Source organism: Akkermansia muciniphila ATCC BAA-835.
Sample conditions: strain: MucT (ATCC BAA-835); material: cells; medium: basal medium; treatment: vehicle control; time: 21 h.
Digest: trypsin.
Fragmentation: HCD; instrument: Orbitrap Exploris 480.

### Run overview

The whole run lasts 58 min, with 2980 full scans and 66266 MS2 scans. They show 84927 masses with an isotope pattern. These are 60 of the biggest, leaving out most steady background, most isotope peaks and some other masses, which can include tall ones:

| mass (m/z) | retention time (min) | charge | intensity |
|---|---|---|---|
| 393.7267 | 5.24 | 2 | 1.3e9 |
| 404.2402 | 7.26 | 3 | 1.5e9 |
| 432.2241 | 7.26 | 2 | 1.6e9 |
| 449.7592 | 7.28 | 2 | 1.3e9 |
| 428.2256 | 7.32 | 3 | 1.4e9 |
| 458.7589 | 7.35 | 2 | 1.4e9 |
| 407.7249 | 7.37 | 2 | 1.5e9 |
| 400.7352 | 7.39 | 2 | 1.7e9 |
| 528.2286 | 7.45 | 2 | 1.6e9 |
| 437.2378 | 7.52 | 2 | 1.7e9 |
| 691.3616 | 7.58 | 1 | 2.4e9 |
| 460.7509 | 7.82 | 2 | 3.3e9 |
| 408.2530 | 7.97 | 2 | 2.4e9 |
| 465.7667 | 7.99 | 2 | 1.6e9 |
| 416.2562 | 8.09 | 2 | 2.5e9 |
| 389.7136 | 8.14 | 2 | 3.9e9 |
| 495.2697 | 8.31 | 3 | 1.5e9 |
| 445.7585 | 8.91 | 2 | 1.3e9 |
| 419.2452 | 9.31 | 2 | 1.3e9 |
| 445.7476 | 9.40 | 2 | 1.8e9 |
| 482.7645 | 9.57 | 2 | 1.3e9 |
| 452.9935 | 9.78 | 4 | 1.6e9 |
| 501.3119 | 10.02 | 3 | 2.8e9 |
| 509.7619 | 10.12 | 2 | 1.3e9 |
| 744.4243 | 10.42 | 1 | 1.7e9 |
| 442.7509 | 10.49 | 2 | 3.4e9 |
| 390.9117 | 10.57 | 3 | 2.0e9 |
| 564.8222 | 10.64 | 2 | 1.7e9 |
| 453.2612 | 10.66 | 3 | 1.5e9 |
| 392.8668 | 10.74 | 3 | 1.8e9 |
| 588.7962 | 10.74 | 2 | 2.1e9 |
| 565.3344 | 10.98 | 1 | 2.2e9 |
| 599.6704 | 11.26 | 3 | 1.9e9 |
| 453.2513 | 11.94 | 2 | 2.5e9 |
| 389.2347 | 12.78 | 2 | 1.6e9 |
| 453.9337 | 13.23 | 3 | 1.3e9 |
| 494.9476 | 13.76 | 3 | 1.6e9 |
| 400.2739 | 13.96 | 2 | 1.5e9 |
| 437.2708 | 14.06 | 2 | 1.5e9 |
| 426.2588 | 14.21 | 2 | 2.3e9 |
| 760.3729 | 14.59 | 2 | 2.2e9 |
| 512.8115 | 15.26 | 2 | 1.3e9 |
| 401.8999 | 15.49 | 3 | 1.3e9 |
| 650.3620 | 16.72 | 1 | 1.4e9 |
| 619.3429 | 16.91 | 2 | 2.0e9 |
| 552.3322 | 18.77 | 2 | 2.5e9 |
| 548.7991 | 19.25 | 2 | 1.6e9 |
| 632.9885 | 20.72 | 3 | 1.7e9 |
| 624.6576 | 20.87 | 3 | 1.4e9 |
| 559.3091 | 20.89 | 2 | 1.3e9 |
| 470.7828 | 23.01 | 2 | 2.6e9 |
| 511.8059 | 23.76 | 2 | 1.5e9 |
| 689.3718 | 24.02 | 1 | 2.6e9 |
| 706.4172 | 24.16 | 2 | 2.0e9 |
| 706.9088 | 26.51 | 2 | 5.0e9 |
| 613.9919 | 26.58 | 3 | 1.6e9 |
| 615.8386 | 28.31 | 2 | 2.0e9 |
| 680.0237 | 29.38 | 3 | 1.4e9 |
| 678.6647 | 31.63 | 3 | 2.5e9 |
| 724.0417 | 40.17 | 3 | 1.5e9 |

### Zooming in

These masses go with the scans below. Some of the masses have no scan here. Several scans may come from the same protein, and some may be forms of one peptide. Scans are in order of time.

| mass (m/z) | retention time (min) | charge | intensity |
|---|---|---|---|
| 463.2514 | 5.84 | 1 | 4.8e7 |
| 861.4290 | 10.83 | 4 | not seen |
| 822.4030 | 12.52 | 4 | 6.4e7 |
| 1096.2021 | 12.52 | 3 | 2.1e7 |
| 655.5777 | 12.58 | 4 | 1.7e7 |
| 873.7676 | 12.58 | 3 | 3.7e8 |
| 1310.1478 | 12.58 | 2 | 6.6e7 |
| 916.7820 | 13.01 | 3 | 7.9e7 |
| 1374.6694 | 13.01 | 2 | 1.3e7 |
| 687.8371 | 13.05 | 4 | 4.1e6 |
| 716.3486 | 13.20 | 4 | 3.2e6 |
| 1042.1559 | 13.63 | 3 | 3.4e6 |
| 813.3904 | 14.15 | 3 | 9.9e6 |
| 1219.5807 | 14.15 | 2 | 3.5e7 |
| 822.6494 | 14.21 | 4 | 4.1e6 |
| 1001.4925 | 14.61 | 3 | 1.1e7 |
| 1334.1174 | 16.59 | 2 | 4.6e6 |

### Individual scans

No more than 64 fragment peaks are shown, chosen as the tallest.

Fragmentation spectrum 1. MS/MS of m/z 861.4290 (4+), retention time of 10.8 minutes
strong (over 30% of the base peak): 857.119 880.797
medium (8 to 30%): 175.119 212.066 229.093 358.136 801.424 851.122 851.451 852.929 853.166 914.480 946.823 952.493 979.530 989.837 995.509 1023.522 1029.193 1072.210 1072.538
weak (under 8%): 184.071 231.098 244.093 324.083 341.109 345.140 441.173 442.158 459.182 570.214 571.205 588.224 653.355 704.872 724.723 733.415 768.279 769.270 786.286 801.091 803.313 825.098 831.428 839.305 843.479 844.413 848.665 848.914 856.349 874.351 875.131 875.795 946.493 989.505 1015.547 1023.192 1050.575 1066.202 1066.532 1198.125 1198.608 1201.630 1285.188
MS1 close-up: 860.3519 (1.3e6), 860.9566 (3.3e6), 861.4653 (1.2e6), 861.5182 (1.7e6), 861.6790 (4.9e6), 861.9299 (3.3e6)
Peak assignments: [(175.12, "y1"), (979.53, "y19(2+)"), (653.36, "y19(3+)"), (1050.58, "y21(2+)"), (801.09, "y24(3+)"), (1285.19, "y26(2+)"), (857.12, "y26(3+)"), (880.80, "y27(3+)"), (914.48, "y28(3+)"), (952.49, "y29(3+)"), (995.51, "y30(3+)"), (1029.19, "y31(3+)"), (1072.21, "y32(3+)"), (229.09, "b2"), (358.14, "b3"), (459.18, "b4"), (588.22, "b5"), (803.31, "b7"), (874.35, "b8"), (212.07, "b2-NH3"), (341.11, "b3-NH3"), (441.17, "b4-H2O"), (442.16, "b4-NH3"), (570.21, "b5-H2O"), (571.21, "b5-NH3"), (786.29, "b7-NH3"), (856.35, "b8-H2O"), (231.10, "ET internal"), (244.09, "NE internal"), (345.14, "NET internal"), (801.42, "y24(3+) 13C"), (1072.54, "y32(3+) 13C")]
Possible peptides:
1. NNETENTAPATEAAAPAQAQQPATGGRGPRGPRR: strong
Protein: Small ribosomal subunit protein uS5 (rpsE, A0A2N8I790)

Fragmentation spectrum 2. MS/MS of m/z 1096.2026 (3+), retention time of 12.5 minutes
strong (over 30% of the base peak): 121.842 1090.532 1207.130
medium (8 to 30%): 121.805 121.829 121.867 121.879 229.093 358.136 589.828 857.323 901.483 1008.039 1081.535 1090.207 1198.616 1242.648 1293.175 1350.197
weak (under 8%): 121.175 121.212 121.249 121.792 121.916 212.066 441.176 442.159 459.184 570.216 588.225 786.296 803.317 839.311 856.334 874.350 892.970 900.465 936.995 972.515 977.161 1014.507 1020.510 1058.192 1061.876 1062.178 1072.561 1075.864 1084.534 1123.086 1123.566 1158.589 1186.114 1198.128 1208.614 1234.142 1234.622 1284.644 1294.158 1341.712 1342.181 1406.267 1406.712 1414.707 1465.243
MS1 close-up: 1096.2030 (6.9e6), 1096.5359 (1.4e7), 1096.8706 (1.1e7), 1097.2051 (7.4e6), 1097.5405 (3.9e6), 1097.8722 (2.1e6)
Relative to scan 1, the neutral mass is about 156.10 Da lighter. Shared peaks include scan 1's b2, b3, b4, b5, b7 and b8. Shifted by that mass, divided by the ion's charge: that scan's y19(2+) to 901.48 (y18(2+) here), y21(2+) to 972.52 (y20(2+) here), y26(2+) to 1207.13 (y25(2+) here), y31(3+) to 977.16 (y30(3+) here).
Peak assignments: [(589.83, "y12(2+)"), (901.48, "y18(2+)"), (937.00, "y19(2+)"), (972.52, "y20(2+)"), (1008.04, "y21(2+)"), (1072.56, "y22(2+)"), (1123.09, "y23(2+)"), (1158.59, "y24(2+)"), (1207.13, "y25(2+)"), (1242.65, "y26(2+)"), (1293.18, "y27(2+)"), (1350.20, "y28(2+)"), (1414.71, "y29(2+)"), (1465.24, "y30(2+)"), (977.16, "y30(3+)"), (1058.19, "y32(3+)"), (229.09, "b2"), (358.14, "b3"), (459.18, "b4"), (588.23, "b5"), (803.32, "b7"), (874.35, "b8"), (892.97, "y18-NH3(2+)"), (1198.13, "y25-H2O(2+)"), (1198.62, "y25-NH3(2+)"), (1234.14, "y26-NH3(2+)"), (1284.64, "y27-NH3(2+)"), (212.07, "b2-NH3"), (441.18, "b4-H2O"), (442.16, "b4-NH3"), (570.22, "b5-H2O"), (786.30, "b7-NH3"), (856.33, "b8-H2O"), (857.32, "b8-NH3"), (1090.21, "p-H2O(3+)"), (1090.53, "p-NH3(3+)")]
Possible peptides:
1. NNETENTAPATEAAAPAQAQQPATGGRGPRGPR: strong
Protein: Small ribosomal subunit protein uS5 (rpsE, A0A2N8I790)

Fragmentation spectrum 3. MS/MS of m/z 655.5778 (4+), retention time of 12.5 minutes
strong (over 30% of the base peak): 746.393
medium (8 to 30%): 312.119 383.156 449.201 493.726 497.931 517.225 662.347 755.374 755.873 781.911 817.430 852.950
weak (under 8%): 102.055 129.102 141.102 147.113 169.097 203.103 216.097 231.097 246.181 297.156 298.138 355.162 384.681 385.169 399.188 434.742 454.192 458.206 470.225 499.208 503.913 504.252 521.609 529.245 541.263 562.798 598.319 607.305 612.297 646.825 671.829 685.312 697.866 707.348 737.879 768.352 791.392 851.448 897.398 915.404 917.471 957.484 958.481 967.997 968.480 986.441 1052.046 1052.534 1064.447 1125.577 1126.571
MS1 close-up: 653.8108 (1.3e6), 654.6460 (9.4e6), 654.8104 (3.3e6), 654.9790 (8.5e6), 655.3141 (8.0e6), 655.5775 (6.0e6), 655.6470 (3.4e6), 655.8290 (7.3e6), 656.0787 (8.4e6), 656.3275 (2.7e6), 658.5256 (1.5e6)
Peak assignments: [(434.74, "y9(2+)"), (562.80, "y11(2+)"), (598.32, "y12(2+)"), (662.35, "y13(2+)"), (697.87, "y14(2+)"), (746.39, "y15(2+)"), (497.93, "y15(3+)"), (781.91, "y16(2+)"), (521.61, "y16(3+)"), (817.43, "y17(2+)"), (852.95, "y18(2+)"), (917.47, "y19(2+)"), (968.00, "y20(2+)"), (1052.05, "y22(2+)"), (231.10, "b2"), (517.23, "b5"), (685.31, "b7"), (915.40, "b9"), (986.44, "b10"), (851.45, "y9-NH3"), (737.88, "y15-NH3(2+)"), (768.35, "b8-H2O"), (897.40, "b9-H2O"), (203.10, "a2"), (141.10, "AP-CO internal"), (169.10, "AP internal"), (216.10, "NT internal"), (297.16, "PAQ internal"), (399.19, "PATE internal"), (470.23, "PATEA internal"), (541.26, "PATEAA internal"), (102.06, "Imm-E")]
Possible peptides:
1. TENTAPATEAAAPAQAQQPATGGRGPR: very strong
Protein: Small ribosomal subunit protein uS5 (rpsE, A0A2N8I790)

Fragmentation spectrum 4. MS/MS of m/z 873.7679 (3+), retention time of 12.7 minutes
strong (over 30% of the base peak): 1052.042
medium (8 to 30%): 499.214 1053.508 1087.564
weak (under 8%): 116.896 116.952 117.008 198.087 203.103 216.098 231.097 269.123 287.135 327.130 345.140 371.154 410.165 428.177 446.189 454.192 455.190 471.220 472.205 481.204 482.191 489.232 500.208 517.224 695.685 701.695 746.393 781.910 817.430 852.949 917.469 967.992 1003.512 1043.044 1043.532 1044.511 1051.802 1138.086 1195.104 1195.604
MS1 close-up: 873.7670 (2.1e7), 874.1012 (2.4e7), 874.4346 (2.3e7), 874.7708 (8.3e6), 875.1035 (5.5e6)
Same neutral mass as scan 3, at another charge and at about the same time. Recurring here: that scan's b5, y15(2+), y16(2+), y17(2+), y18(2+), y19(2+), y20(2+) and y22(2+).
Peak assignments: [(746.39, "y15(2+)"), (781.91, "y16(2+)"), (817.43, "y17(2+)"), (852.95, "y18(2+)"), (917.47, "y19(2+)"), (967.99, "y20(2+)"), (1003.51, "y21(2+)"), (1052.04, "y22(2+)"), (1087.56, "y23(2+)"), (1138.09, "y24(2+)"), (1195.10, "y25(2+)"), (231.10, "b2"), (345.14, "b3"), (446.19, "b4"), (517.22, "b5"), (1043.53, "y22-NH3(2+)"), (327.13, "b3-H2O"), (428.18, "b4-H2O"), (499.21, "b5-H2O"), (203.10, "a2"), (489.23, "a5"), (198.09, "NT-H2O internal"), (216.10, "NT internal"), (269.12, "NTA-H2O internal"), (287.14, "NTA internal"), (1195.60, "y25(2+) 13C")]
Possible peptides:
1. TENTAPATEAAAPAQAQQPATGGRGPR: strong
Protein: Small ribosomal subunit protein uS5 (rpsE, A0A2N8I790)

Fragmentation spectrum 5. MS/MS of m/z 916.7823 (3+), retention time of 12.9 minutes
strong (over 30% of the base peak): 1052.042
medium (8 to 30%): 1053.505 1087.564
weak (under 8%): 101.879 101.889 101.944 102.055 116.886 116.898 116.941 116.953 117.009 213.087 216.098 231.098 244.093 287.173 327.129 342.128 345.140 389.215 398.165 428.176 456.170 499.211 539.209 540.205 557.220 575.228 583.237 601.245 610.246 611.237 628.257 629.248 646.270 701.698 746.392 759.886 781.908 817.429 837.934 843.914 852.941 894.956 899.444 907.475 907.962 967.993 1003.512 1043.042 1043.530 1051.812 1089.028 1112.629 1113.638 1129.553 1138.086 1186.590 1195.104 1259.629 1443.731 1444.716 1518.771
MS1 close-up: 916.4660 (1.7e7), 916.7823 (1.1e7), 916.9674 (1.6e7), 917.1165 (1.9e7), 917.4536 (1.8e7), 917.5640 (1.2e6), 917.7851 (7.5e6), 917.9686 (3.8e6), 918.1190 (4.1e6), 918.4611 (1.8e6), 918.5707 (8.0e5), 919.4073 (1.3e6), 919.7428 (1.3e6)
Compared with scan 3, the neutral mass is about 129.04 Da heavier. The peaks in common include that scan's y15(2+), y16(2+), y17(2+), y18(2+), y20(2+) and y22(2+). Moved by the same mass: that scan's b5 to 646.27 (b6 here).
Peak assignments: [(746.39, "y15(2+)"), (781.91, "y16(2+)"), (817.43, "y17(2+)"), (852.94, "y18(2+)"), (967.99, "y20(2+)"), (1003.51, "y21(2+)"), (1052.04, "y22(2+)"), (1087.56, "y23(2+)"), (1138.09, "y24(2+)"), (1195.10, "y25(2+)"), (1259.63, "y26(2+)"), (231.10, "b2"), (575.23, "b5"), (646.27, "b6"), (1043.04, "y22-H2O(2+)"), (1043.53, "y22-NH3(2+)"), (1129.55, "y24-NH3(2+)"), (1186.59, "y25-NH3(2+)"), (213.09, "b2-H2O"), (342.13, "b3-H2O"), (456.17, "b4-H2O"), (557.22, "b5-H2O"), (628.26, "b6-H2O"), (629.25, "b6-NH3"), (102.06, "a1"), (216.10, "NT internal"), (244.09, "EN internal"), (327.13, "TEN-H2O internal"), (345.14, "TEN internal")]
Possible peptides:
1. ETENTAPATEAAAPAQAQQPATGGRGPR: strong
Protein: Small ribosomal subunit protein uS5 (rpsE, A0A2N8I790)

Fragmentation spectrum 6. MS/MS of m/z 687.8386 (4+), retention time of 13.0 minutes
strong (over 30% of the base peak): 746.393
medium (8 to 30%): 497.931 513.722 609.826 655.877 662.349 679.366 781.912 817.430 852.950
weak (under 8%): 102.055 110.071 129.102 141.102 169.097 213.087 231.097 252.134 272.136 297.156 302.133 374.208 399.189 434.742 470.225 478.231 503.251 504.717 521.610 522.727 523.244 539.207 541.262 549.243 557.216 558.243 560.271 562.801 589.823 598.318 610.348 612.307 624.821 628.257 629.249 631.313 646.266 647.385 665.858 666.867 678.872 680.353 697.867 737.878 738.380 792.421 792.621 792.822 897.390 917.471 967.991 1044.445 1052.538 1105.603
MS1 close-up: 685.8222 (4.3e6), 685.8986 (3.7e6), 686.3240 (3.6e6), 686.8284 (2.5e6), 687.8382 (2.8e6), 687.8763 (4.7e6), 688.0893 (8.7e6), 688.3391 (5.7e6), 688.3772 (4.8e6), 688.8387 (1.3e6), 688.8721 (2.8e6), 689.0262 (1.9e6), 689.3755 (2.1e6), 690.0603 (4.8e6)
Same neutral mass as scan 5, at another charge and at about the same time. Shared peaks include scan 5's b2, b6, y15(2+), y16(2+), y17(2+), y18(2+) and y20(2+).
Peak assignments: [(434.74, "y9(2+)"), (562.80, "y11(2+)"), (598.32, "y12(2+)"), (662.35, "y13(2+)"), (697.87, "y14(2+)"), (746.39, "y15(2+)"), (497.93, "y15(3+)"), (781.91, "y16(2+)"), (521.61, "y16(3+)"), (817.43, "y17(2+)"), (852.95, "y18(2+)"), (917.47, "y19(2+)"), (967.99, "y20(2+)"), (231.10, "b2"), (646.27, "b6"), (1044.45, "b10"), (737.88, "y15-NH3(2+)"), (213.09, "b2-H2O"), (557.22, "b5-H2O"), (628.26, "b6-H2O"), (897.39, "b9-H2O"), (102.06, "a1"), (141.10, "AP-CO internal"), (169.10, "AP internal"), (297.16, "PAQ internal"), (302.13, "ATE internal"), (399.19, "PATE internal"), (470.23, "PATEA internal"), (541.26, "PATEAA internal"), (738.38, "y15-NH3(2+) 13C")]
Possible peptides:
1. ETENTAPATEAAAPAQAQQPATGGRGPR: strong
Protein: Small ribosomal subunit protein uS5 (rpsE, A0A2N8I790)

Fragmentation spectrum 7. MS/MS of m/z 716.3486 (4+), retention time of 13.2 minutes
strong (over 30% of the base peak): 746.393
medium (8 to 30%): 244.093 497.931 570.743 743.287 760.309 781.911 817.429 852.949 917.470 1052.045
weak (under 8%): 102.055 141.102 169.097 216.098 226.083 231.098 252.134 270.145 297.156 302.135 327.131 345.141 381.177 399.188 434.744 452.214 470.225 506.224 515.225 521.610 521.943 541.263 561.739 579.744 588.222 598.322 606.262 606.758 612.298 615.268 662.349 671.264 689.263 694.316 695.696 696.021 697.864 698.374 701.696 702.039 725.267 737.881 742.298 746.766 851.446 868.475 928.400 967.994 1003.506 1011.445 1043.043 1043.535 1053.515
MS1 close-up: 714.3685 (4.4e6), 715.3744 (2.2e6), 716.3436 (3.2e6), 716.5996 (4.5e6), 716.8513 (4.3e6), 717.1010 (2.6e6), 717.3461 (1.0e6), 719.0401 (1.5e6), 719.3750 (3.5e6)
Against scan 6, this peptide measures about 114.04 Da heavier. The peaks in common include scan 6's y15(2+), y15(3+), y16(2+), y16(3+), y17(2+), y18(2+), y19(2+) and y20(2+). Moved by the same mass: scan 6's b2 to 345.14 (b3 here), b6 to 760.31 (b7 here).
Peak assignments: [(868.48, "y9"), (434.74, "y9(2+)"), (598.32, "y12(2+)"), (662.35, "y13(2+)"), (697.86, "y14(2+)"), (746.39, "y15(2+)"), (497.93, "y15(3+)"), (781.91, "y16(2+)"), (521.61, "y16(3+)"), (817.43, "y17(2+)"), (852.95, "y18(2+)"), (917.47, "y19(2+)"), (967.99, "y20(2+)"), (1003.51, "y21(2+)"), (1052.05, "y22(2+)"), (701.70, "y22(3+)"), (244.09, "b2"), (345.14, "b3"), (588.22, "b5"), (760.31, "b7"), (928.40, "b9"), (851.45, "y9-NH3"), (737.88, "y15-NH3(2+)"), (1043.04, "y22-H2O(2+)"), (1043.54, "y22-NH3(2+)"), (226.08, "b2-H2O"), (327.13, "b3-H2O"), (671.26, "b6-H2O"), (742.30, "b7-H2O"), (743.29, "b7-NH3"), (1011.45, "b10-H2O"), (216.10, "a2"), (141.10, "AP-CO internal"), (169.10, "AP internal"), (231.10, "ET internal"), (252.13, "TAP-H2O internal"), (270.15, "TAP internal"), (297.16, "PAQ internal"), (302.14, "ATE internal"), (399.19, "PATE internal"), (470.23, "PATEA internal"), (541.26, "PATEAA internal"), (102.06, "Imm-E"), (521.94, "y16(3+) 13C")]
Possible peptides:
1. NETENTAPATEAAAPAQAQQPATGGRGPR: very strong
Protein: Small ribosomal subunit protein uS5 (rpsE, A0A2N8I790)

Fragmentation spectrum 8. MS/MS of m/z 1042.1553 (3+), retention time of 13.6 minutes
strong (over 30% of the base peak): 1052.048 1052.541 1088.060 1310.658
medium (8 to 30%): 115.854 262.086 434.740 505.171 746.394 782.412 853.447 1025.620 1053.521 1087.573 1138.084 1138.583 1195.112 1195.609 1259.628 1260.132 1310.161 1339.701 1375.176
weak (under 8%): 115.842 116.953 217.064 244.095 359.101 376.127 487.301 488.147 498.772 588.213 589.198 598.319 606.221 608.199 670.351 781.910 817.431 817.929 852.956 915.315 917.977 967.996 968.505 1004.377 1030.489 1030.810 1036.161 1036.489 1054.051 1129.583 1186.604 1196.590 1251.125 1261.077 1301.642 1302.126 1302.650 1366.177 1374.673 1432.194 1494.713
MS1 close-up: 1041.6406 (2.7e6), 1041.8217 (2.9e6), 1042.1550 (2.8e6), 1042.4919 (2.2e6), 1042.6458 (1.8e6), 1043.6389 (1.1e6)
Peak assignments: [(434.74, "y9(2+)"), (498.77, "y10(2+)"), (1195.61, "y12"), (598.32, "y12(2+)"), (746.39, "y15(2+)"), (781.91, "y16(2+)"), (817.43, "y17(2+)"), (852.96, "y18(2+)"), (968.00, "y20(2+)"), (1052.05, "y22(2+)"), (1087.57, "y23(2+)"), (1138.08, "y24(2+)"), (1195.11, "y25(2+)"), (1259.63, "y26(2+)"), (1310.16, "y27(2+)"), (1374.67, "y28(2+)"), (262.09, "b2"), (376.13, "b3"), (505.17, "b4"), (606.22, "b5"), (1129.58, "y24-NH3(2+)"), (1186.60, "y25-NH3(2+)"), (1251.13, "y26-NH3(2+)"), (1301.64, "y27-NH3(2+)"), (1366.18, "y28-NH3(2+)"), (359.10, "b3-NH3"), (488.15, "b4-NH3"), (588.21, "b5-H2O"), (589.20, "b5-NH3"), (1004.38, "b9-NH3"), (1036.16, "p-NH3(3+)"), (244.10, "NE internal"), (782.41, "y16(2+) 13C"), (817.93, "y17(2+) 13C"), (968.51, "y20(2+) 13C"), (1036.49, "p-NH3(3+) 13C"), (1052.54, "y22(2+) 13C"), (1138.58, "y24(2+) 13C"), (1260.13, "y26(2+) 13C"), (1310.66, "y27(2+) 13C"), (1375.18, "y28(2+) 13C")]
Possible peptides:
1. M[+15.9949]NNETENTAPATEAAAPAQAQQPATGGRGPR at M+1: weak
2. M[+15.9949]NNETEN[+0.9840]TAPATEAAAPAQAQQPATGGRGPR: very weak
The 1 Da shift has two readings: isotope or deamidation.
Protein: Small ribosomal subunit protein uS5 (rpsE, A0A2N8I790)

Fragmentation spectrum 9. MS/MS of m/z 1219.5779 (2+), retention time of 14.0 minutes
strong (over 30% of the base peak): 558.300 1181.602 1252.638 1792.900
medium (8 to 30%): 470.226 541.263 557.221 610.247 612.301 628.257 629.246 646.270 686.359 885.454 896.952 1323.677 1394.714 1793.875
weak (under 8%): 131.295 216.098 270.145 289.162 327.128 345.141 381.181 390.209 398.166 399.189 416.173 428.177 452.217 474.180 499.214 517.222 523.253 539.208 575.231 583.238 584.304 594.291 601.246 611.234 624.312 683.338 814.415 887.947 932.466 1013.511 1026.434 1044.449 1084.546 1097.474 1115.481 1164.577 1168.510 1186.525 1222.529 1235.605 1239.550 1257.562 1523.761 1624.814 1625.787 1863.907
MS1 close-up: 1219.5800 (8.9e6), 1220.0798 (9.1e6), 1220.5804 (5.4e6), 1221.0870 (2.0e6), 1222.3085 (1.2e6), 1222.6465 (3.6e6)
Against scan 5, this peptide measures about 310.18 Da lighter. Shared peaks include scan 5's b5 and b6. Shifted by that mass, divided by the ion's charge: scan 5's y22(2+) to 896.95 (y19(2+) here), y23(2+) to 932.47 (y20(2+) here).
Peak assignments: [(289.16, "y3"), (390.21, "y4"), (558.30, "y6"), (686.36, "y7"), (814.42, "y8"), (885.45, "y9"), (1013.51, "y10"), (1084.55, "y11"), (1181.60, "y12"), (1252.64, "y13"), (1323.68, "y14"), (1394.71, "y15"), (1523.76, "y16"), (1624.81, "y17"), (1792.90, "y19"), (896.95, "y19(2+)"), (932.47, "y20(2+)"), (474.18, "b4"), (575.23, "b5"), (646.27, "b6"), (1044.45, "b10"), (1115.48, "b11"), (1186.53, "b12"), (1257.56, "b13"), (1164.58, "y12-NH3"), (1235.61, "y13-NH3"), (887.95, "y19-H2O(2+)"), (557.22, "b5-H2O"), (628.26, "b6-H2O"), (629.25, "b6-NH3"), (1026.43, "b10-H2O"), (1097.47, "b11-H2O"), (1168.51, "b12-H2O"), (1239.55, "b13-H2O"), (216.10, "NT internal"), (270.15, "TAP internal"), (327.13, "TEN-H2O internal"), (345.14, "TEN internal"), (399.19, "PATE internal"), (470.23, "PATEA internal"), (541.26, "PATEAA internal"), (624.31, "PAQAQQ internal")]
Possible peptides:
1. ETENTAPATEAAAPAQAQQPATGGR: strong
Protein: Small ribosomal subunit protein uS5 (rpsE, A0A2N8I790)

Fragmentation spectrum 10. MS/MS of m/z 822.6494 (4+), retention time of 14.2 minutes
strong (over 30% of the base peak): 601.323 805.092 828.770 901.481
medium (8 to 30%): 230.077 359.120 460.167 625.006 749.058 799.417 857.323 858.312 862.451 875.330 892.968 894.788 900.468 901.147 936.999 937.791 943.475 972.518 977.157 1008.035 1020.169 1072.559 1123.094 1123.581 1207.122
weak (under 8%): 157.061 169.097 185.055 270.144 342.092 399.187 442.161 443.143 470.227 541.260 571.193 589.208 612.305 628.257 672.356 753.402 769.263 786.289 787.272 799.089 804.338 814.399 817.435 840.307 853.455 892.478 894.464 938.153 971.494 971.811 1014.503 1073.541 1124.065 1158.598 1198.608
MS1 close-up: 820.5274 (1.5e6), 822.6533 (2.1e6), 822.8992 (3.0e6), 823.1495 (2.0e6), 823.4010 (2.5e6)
Against scan 2, this peptide measures about 0.98 Da heavier. Recurring here: that scan's y19(2+), y20(2+), y21(2+), y22(2+), y23(2+), y24(2+), y25(2+) and y30(3+). Moved by the same mass: that scan's b2 to 230.08, b3 to 359.12, b4 to 460.17, b5 to 589.21, b8 to 875.33.
Peak assignments: [(753.40, "y15(2+)"), (817.44, "y16(2+)"), (901.48, "y18(2+)"), (601.32, "y18(3+)"), (937.00, "y19(2+)"), (625.01, "y19(3+)"), (972.52, "y20(2+)"), (1008.04, "y21(2+)"), (672.36, "y21(3+)"), (1072.56, "y22(2+)"), (1123.09, "y23(2+)"), (749.06, "y23(3+)"), (1158.60, "y24(2+)"), (1207.12, "y25(2+)"), (805.09, "y25(3+)"), (828.77, "y26(3+)"), (862.45, "y27(3+)"), (900.47, "y28(3+)"), (943.48, "y29(3+)"), (977.16, "y30(3+)"), (1020.17, "y31(3+)"), (230.08, "b2"), (359.12, "b3"), (460.17, "b4"), (589.21, "b5"), (875.33, "b8"), (892.48, "y9-NH3"), (892.97, "y18-NH3(2+)"), (1198.61, "y25-NH3(2+)"), (342.09, "b3-NH3"), (442.16, "b4-H2O"), (443.14, "b4-NH3"), (571.19, "b5-H2O"), (786.29, "b7-H2O"), (787.27, "b7-NH3"), (857.32, "b8-H2O"), (858.31, "b8-NH3"), (169.10, "AP internal"), (270.14, "TAP internal"), (399.19, "PATE internal"), (470.23, "PATEA internal"), (541.26, "PATEAA internal")]
Possible peptides:
1. NN[+0.9840]ETENTAPATEAAAPAQAQQPATGGRGPRGPR: moderate
2. N[+0.9840]NETENTAPATEAAAPAQAQQPATGGRGPRGPR: very weak
Same sequence; the site is what is uncertain.
Protein: Small ribosomal subunit protein uS5 (rpsE, A0A2N8I790)

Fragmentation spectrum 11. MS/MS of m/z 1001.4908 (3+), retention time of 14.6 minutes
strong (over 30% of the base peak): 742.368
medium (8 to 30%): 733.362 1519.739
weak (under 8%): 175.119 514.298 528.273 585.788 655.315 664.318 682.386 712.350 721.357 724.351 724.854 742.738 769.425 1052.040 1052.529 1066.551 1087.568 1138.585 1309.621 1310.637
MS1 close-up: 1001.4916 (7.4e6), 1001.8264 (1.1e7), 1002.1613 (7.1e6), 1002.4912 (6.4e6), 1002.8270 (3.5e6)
Peak assignments: [(175.12, "y1"), (1052.04, "y22(2+)"), (1087.57, "y23(2+)"), (682.39, "y7-H2O")]
Possible peptides:
1. [+26.0157]-NNETENTAPATEAAAPAQAQQPATGGRGPR: very weak
2. QEPQDLMGATKMVDEVREALPDGM[+15.9949]GIR: very weak
Another sequence also explains some of the peaks.
Protein: Small ribosomal subunit protein uS5 (rpsE, A0A2N8I790), if the peptide is right

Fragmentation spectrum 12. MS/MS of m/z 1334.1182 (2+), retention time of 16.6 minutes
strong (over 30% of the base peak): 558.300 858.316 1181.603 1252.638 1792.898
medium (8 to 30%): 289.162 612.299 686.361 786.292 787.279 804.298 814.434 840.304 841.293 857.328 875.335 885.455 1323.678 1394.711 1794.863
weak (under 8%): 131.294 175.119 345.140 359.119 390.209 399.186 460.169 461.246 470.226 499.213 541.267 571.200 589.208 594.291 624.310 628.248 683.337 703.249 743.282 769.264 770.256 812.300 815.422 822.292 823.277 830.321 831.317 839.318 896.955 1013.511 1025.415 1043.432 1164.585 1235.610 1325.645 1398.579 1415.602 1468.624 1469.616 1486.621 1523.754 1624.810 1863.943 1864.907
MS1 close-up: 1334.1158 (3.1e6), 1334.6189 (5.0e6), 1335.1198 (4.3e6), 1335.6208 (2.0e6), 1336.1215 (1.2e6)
Against scan 9, this peptide measures about 229.08 Da heavier. The peaks in common include that scan's y12, y13, y14, y15, y16, y17, y19 and y19(2+). Shifted by that mass: scan 9's b4 to 703.25 (b6 here), b5 to 804.30 (b7 here), b6 to 875.34 (b8 here), b12 to 1415.60 (b14 here), b13 to 1486.62 (b15 here).
Peak assignments: [(175.12, "y1"), (289.16, "y3"), (390.21, "y4"), (461.25, "y5"), (558.30, "y6"), (686.36, "y7"), (885.46, "y9"), (1013.51, "y10"), (1181.60, "y12"), (1252.64, "y13"), (1323.68, "y14"), (1394.71, "y15"), (1523.75, "y16"), (1624.81, "y17"), (1792.90, "y19"), (896.96, "y19(2+)"), (1863.94, "y20"), (359.12, "b3"), (460.17, "b4"), (589.21, "b5"), (703.25, "b6"), (804.30, "b7"), (875.34, "b8"), (1043.43, "b10"), (1415.60, "b14"), (1486.62, "b15"), (541.27, "y6-NH3"), (1164.59, "y12-NH3"), (1235.61, "y13-NH3"), (571.20, "b5-H2O"), (786.29, "b7-H2O"), (787.28, "b7-NH3"), (857.33, "b8-H2O"), (858.32, "b8-NH3"), (1025.42, "b10-H2O"), (1398.58, "b14-NH3"), (1468.62, "b15-H2O"), (1469.62, "b15-NH3"), (345.14, "TEN internal"), (399.19, "PATE internal"), (470.23, "PATEA internal"), (624.31, "PAQAQQ internal")]
Possible peptides:
1. NN[+0.9840]ETENTAPATEAAAPAQAQQPATGGR: weak
2. N[+0.9840]NETENTAPATEAAAPAQAQQPATGGR: weak
Same sequence; the site is what is uncertain.
Protein: Small ribosomal subunit protein uS5 (rpsE, A0A2N8I790)

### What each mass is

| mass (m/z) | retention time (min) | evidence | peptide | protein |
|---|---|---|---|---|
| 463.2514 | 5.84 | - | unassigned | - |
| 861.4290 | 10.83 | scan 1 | NNETENTAPATEAAAPAQAQQPATGGRGPRGPRR | rpsE |
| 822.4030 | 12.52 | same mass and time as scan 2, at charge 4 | NNETENTAPATEAAAPAQAQQPATGGRGPRGPR | rpsE |
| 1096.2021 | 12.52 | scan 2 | NNETENTAPATEAAAPAQAQQPATGGRGPRGPR | rpsE |
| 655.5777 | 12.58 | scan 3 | TENTAPATEAAAPAQAQQPATGGRGPR | rpsE |
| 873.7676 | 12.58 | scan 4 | TENTAPATEAAAPAQAQQPATGGRGPR | rpsE |
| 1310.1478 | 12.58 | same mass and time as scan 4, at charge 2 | TENTAPATEAAAPAQAQQPATGGRGPR | rpsE |
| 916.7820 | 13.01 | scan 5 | ETENTAPATEAAAPAQAQQPATGGRGPR | rpsE |
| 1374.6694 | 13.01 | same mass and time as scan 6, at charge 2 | ETENTAPATEAAAPAQAQQPATGGRGPR | rpsE |
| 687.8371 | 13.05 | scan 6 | ETENTAPATEAAAPAQAQQPATGGRGPR | rpsE |
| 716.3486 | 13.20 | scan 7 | NETENTAPATEAAAPAQAQQPATGGRGPR | rpsE |
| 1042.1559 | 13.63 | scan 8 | M[+15.9949]NNETENTAPATEAAAPAQAQQPATGGRGPR at M+1 (uncertain) | rpsE |
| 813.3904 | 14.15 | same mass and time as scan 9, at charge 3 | ETENTAPATEAAAPAQAQQPATGGR | rpsE |
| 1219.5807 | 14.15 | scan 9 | ETENTAPATEAAAPAQAQQPATGGR | rpsE |
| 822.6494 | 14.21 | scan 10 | NN[+0.9840]ETENTAPATEAAAPAQAQQPATGGRGPRGPR (site uncertain) | rpsE |
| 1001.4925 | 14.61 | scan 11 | [+26.0157]-NNETENTAPATEAAAPAQAQQPATGGRGPR (only a guess) | rpsE, if the peptide is right |
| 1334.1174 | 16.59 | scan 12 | NN[+0.9840]ETENTAPATEAAAPAQAQQPATGGR (site uncertain) | rpsE |

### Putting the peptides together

- Scans 1, 2, 3, 4, 5, 6, 7, 8, 9, 10 and 12: 8 peptides of Small ribosomal subunit protein uS5 (rpsE, A0A2N8I790). These scans cover residues 1-35 of its 220 residues. Scan 11 may belong here too.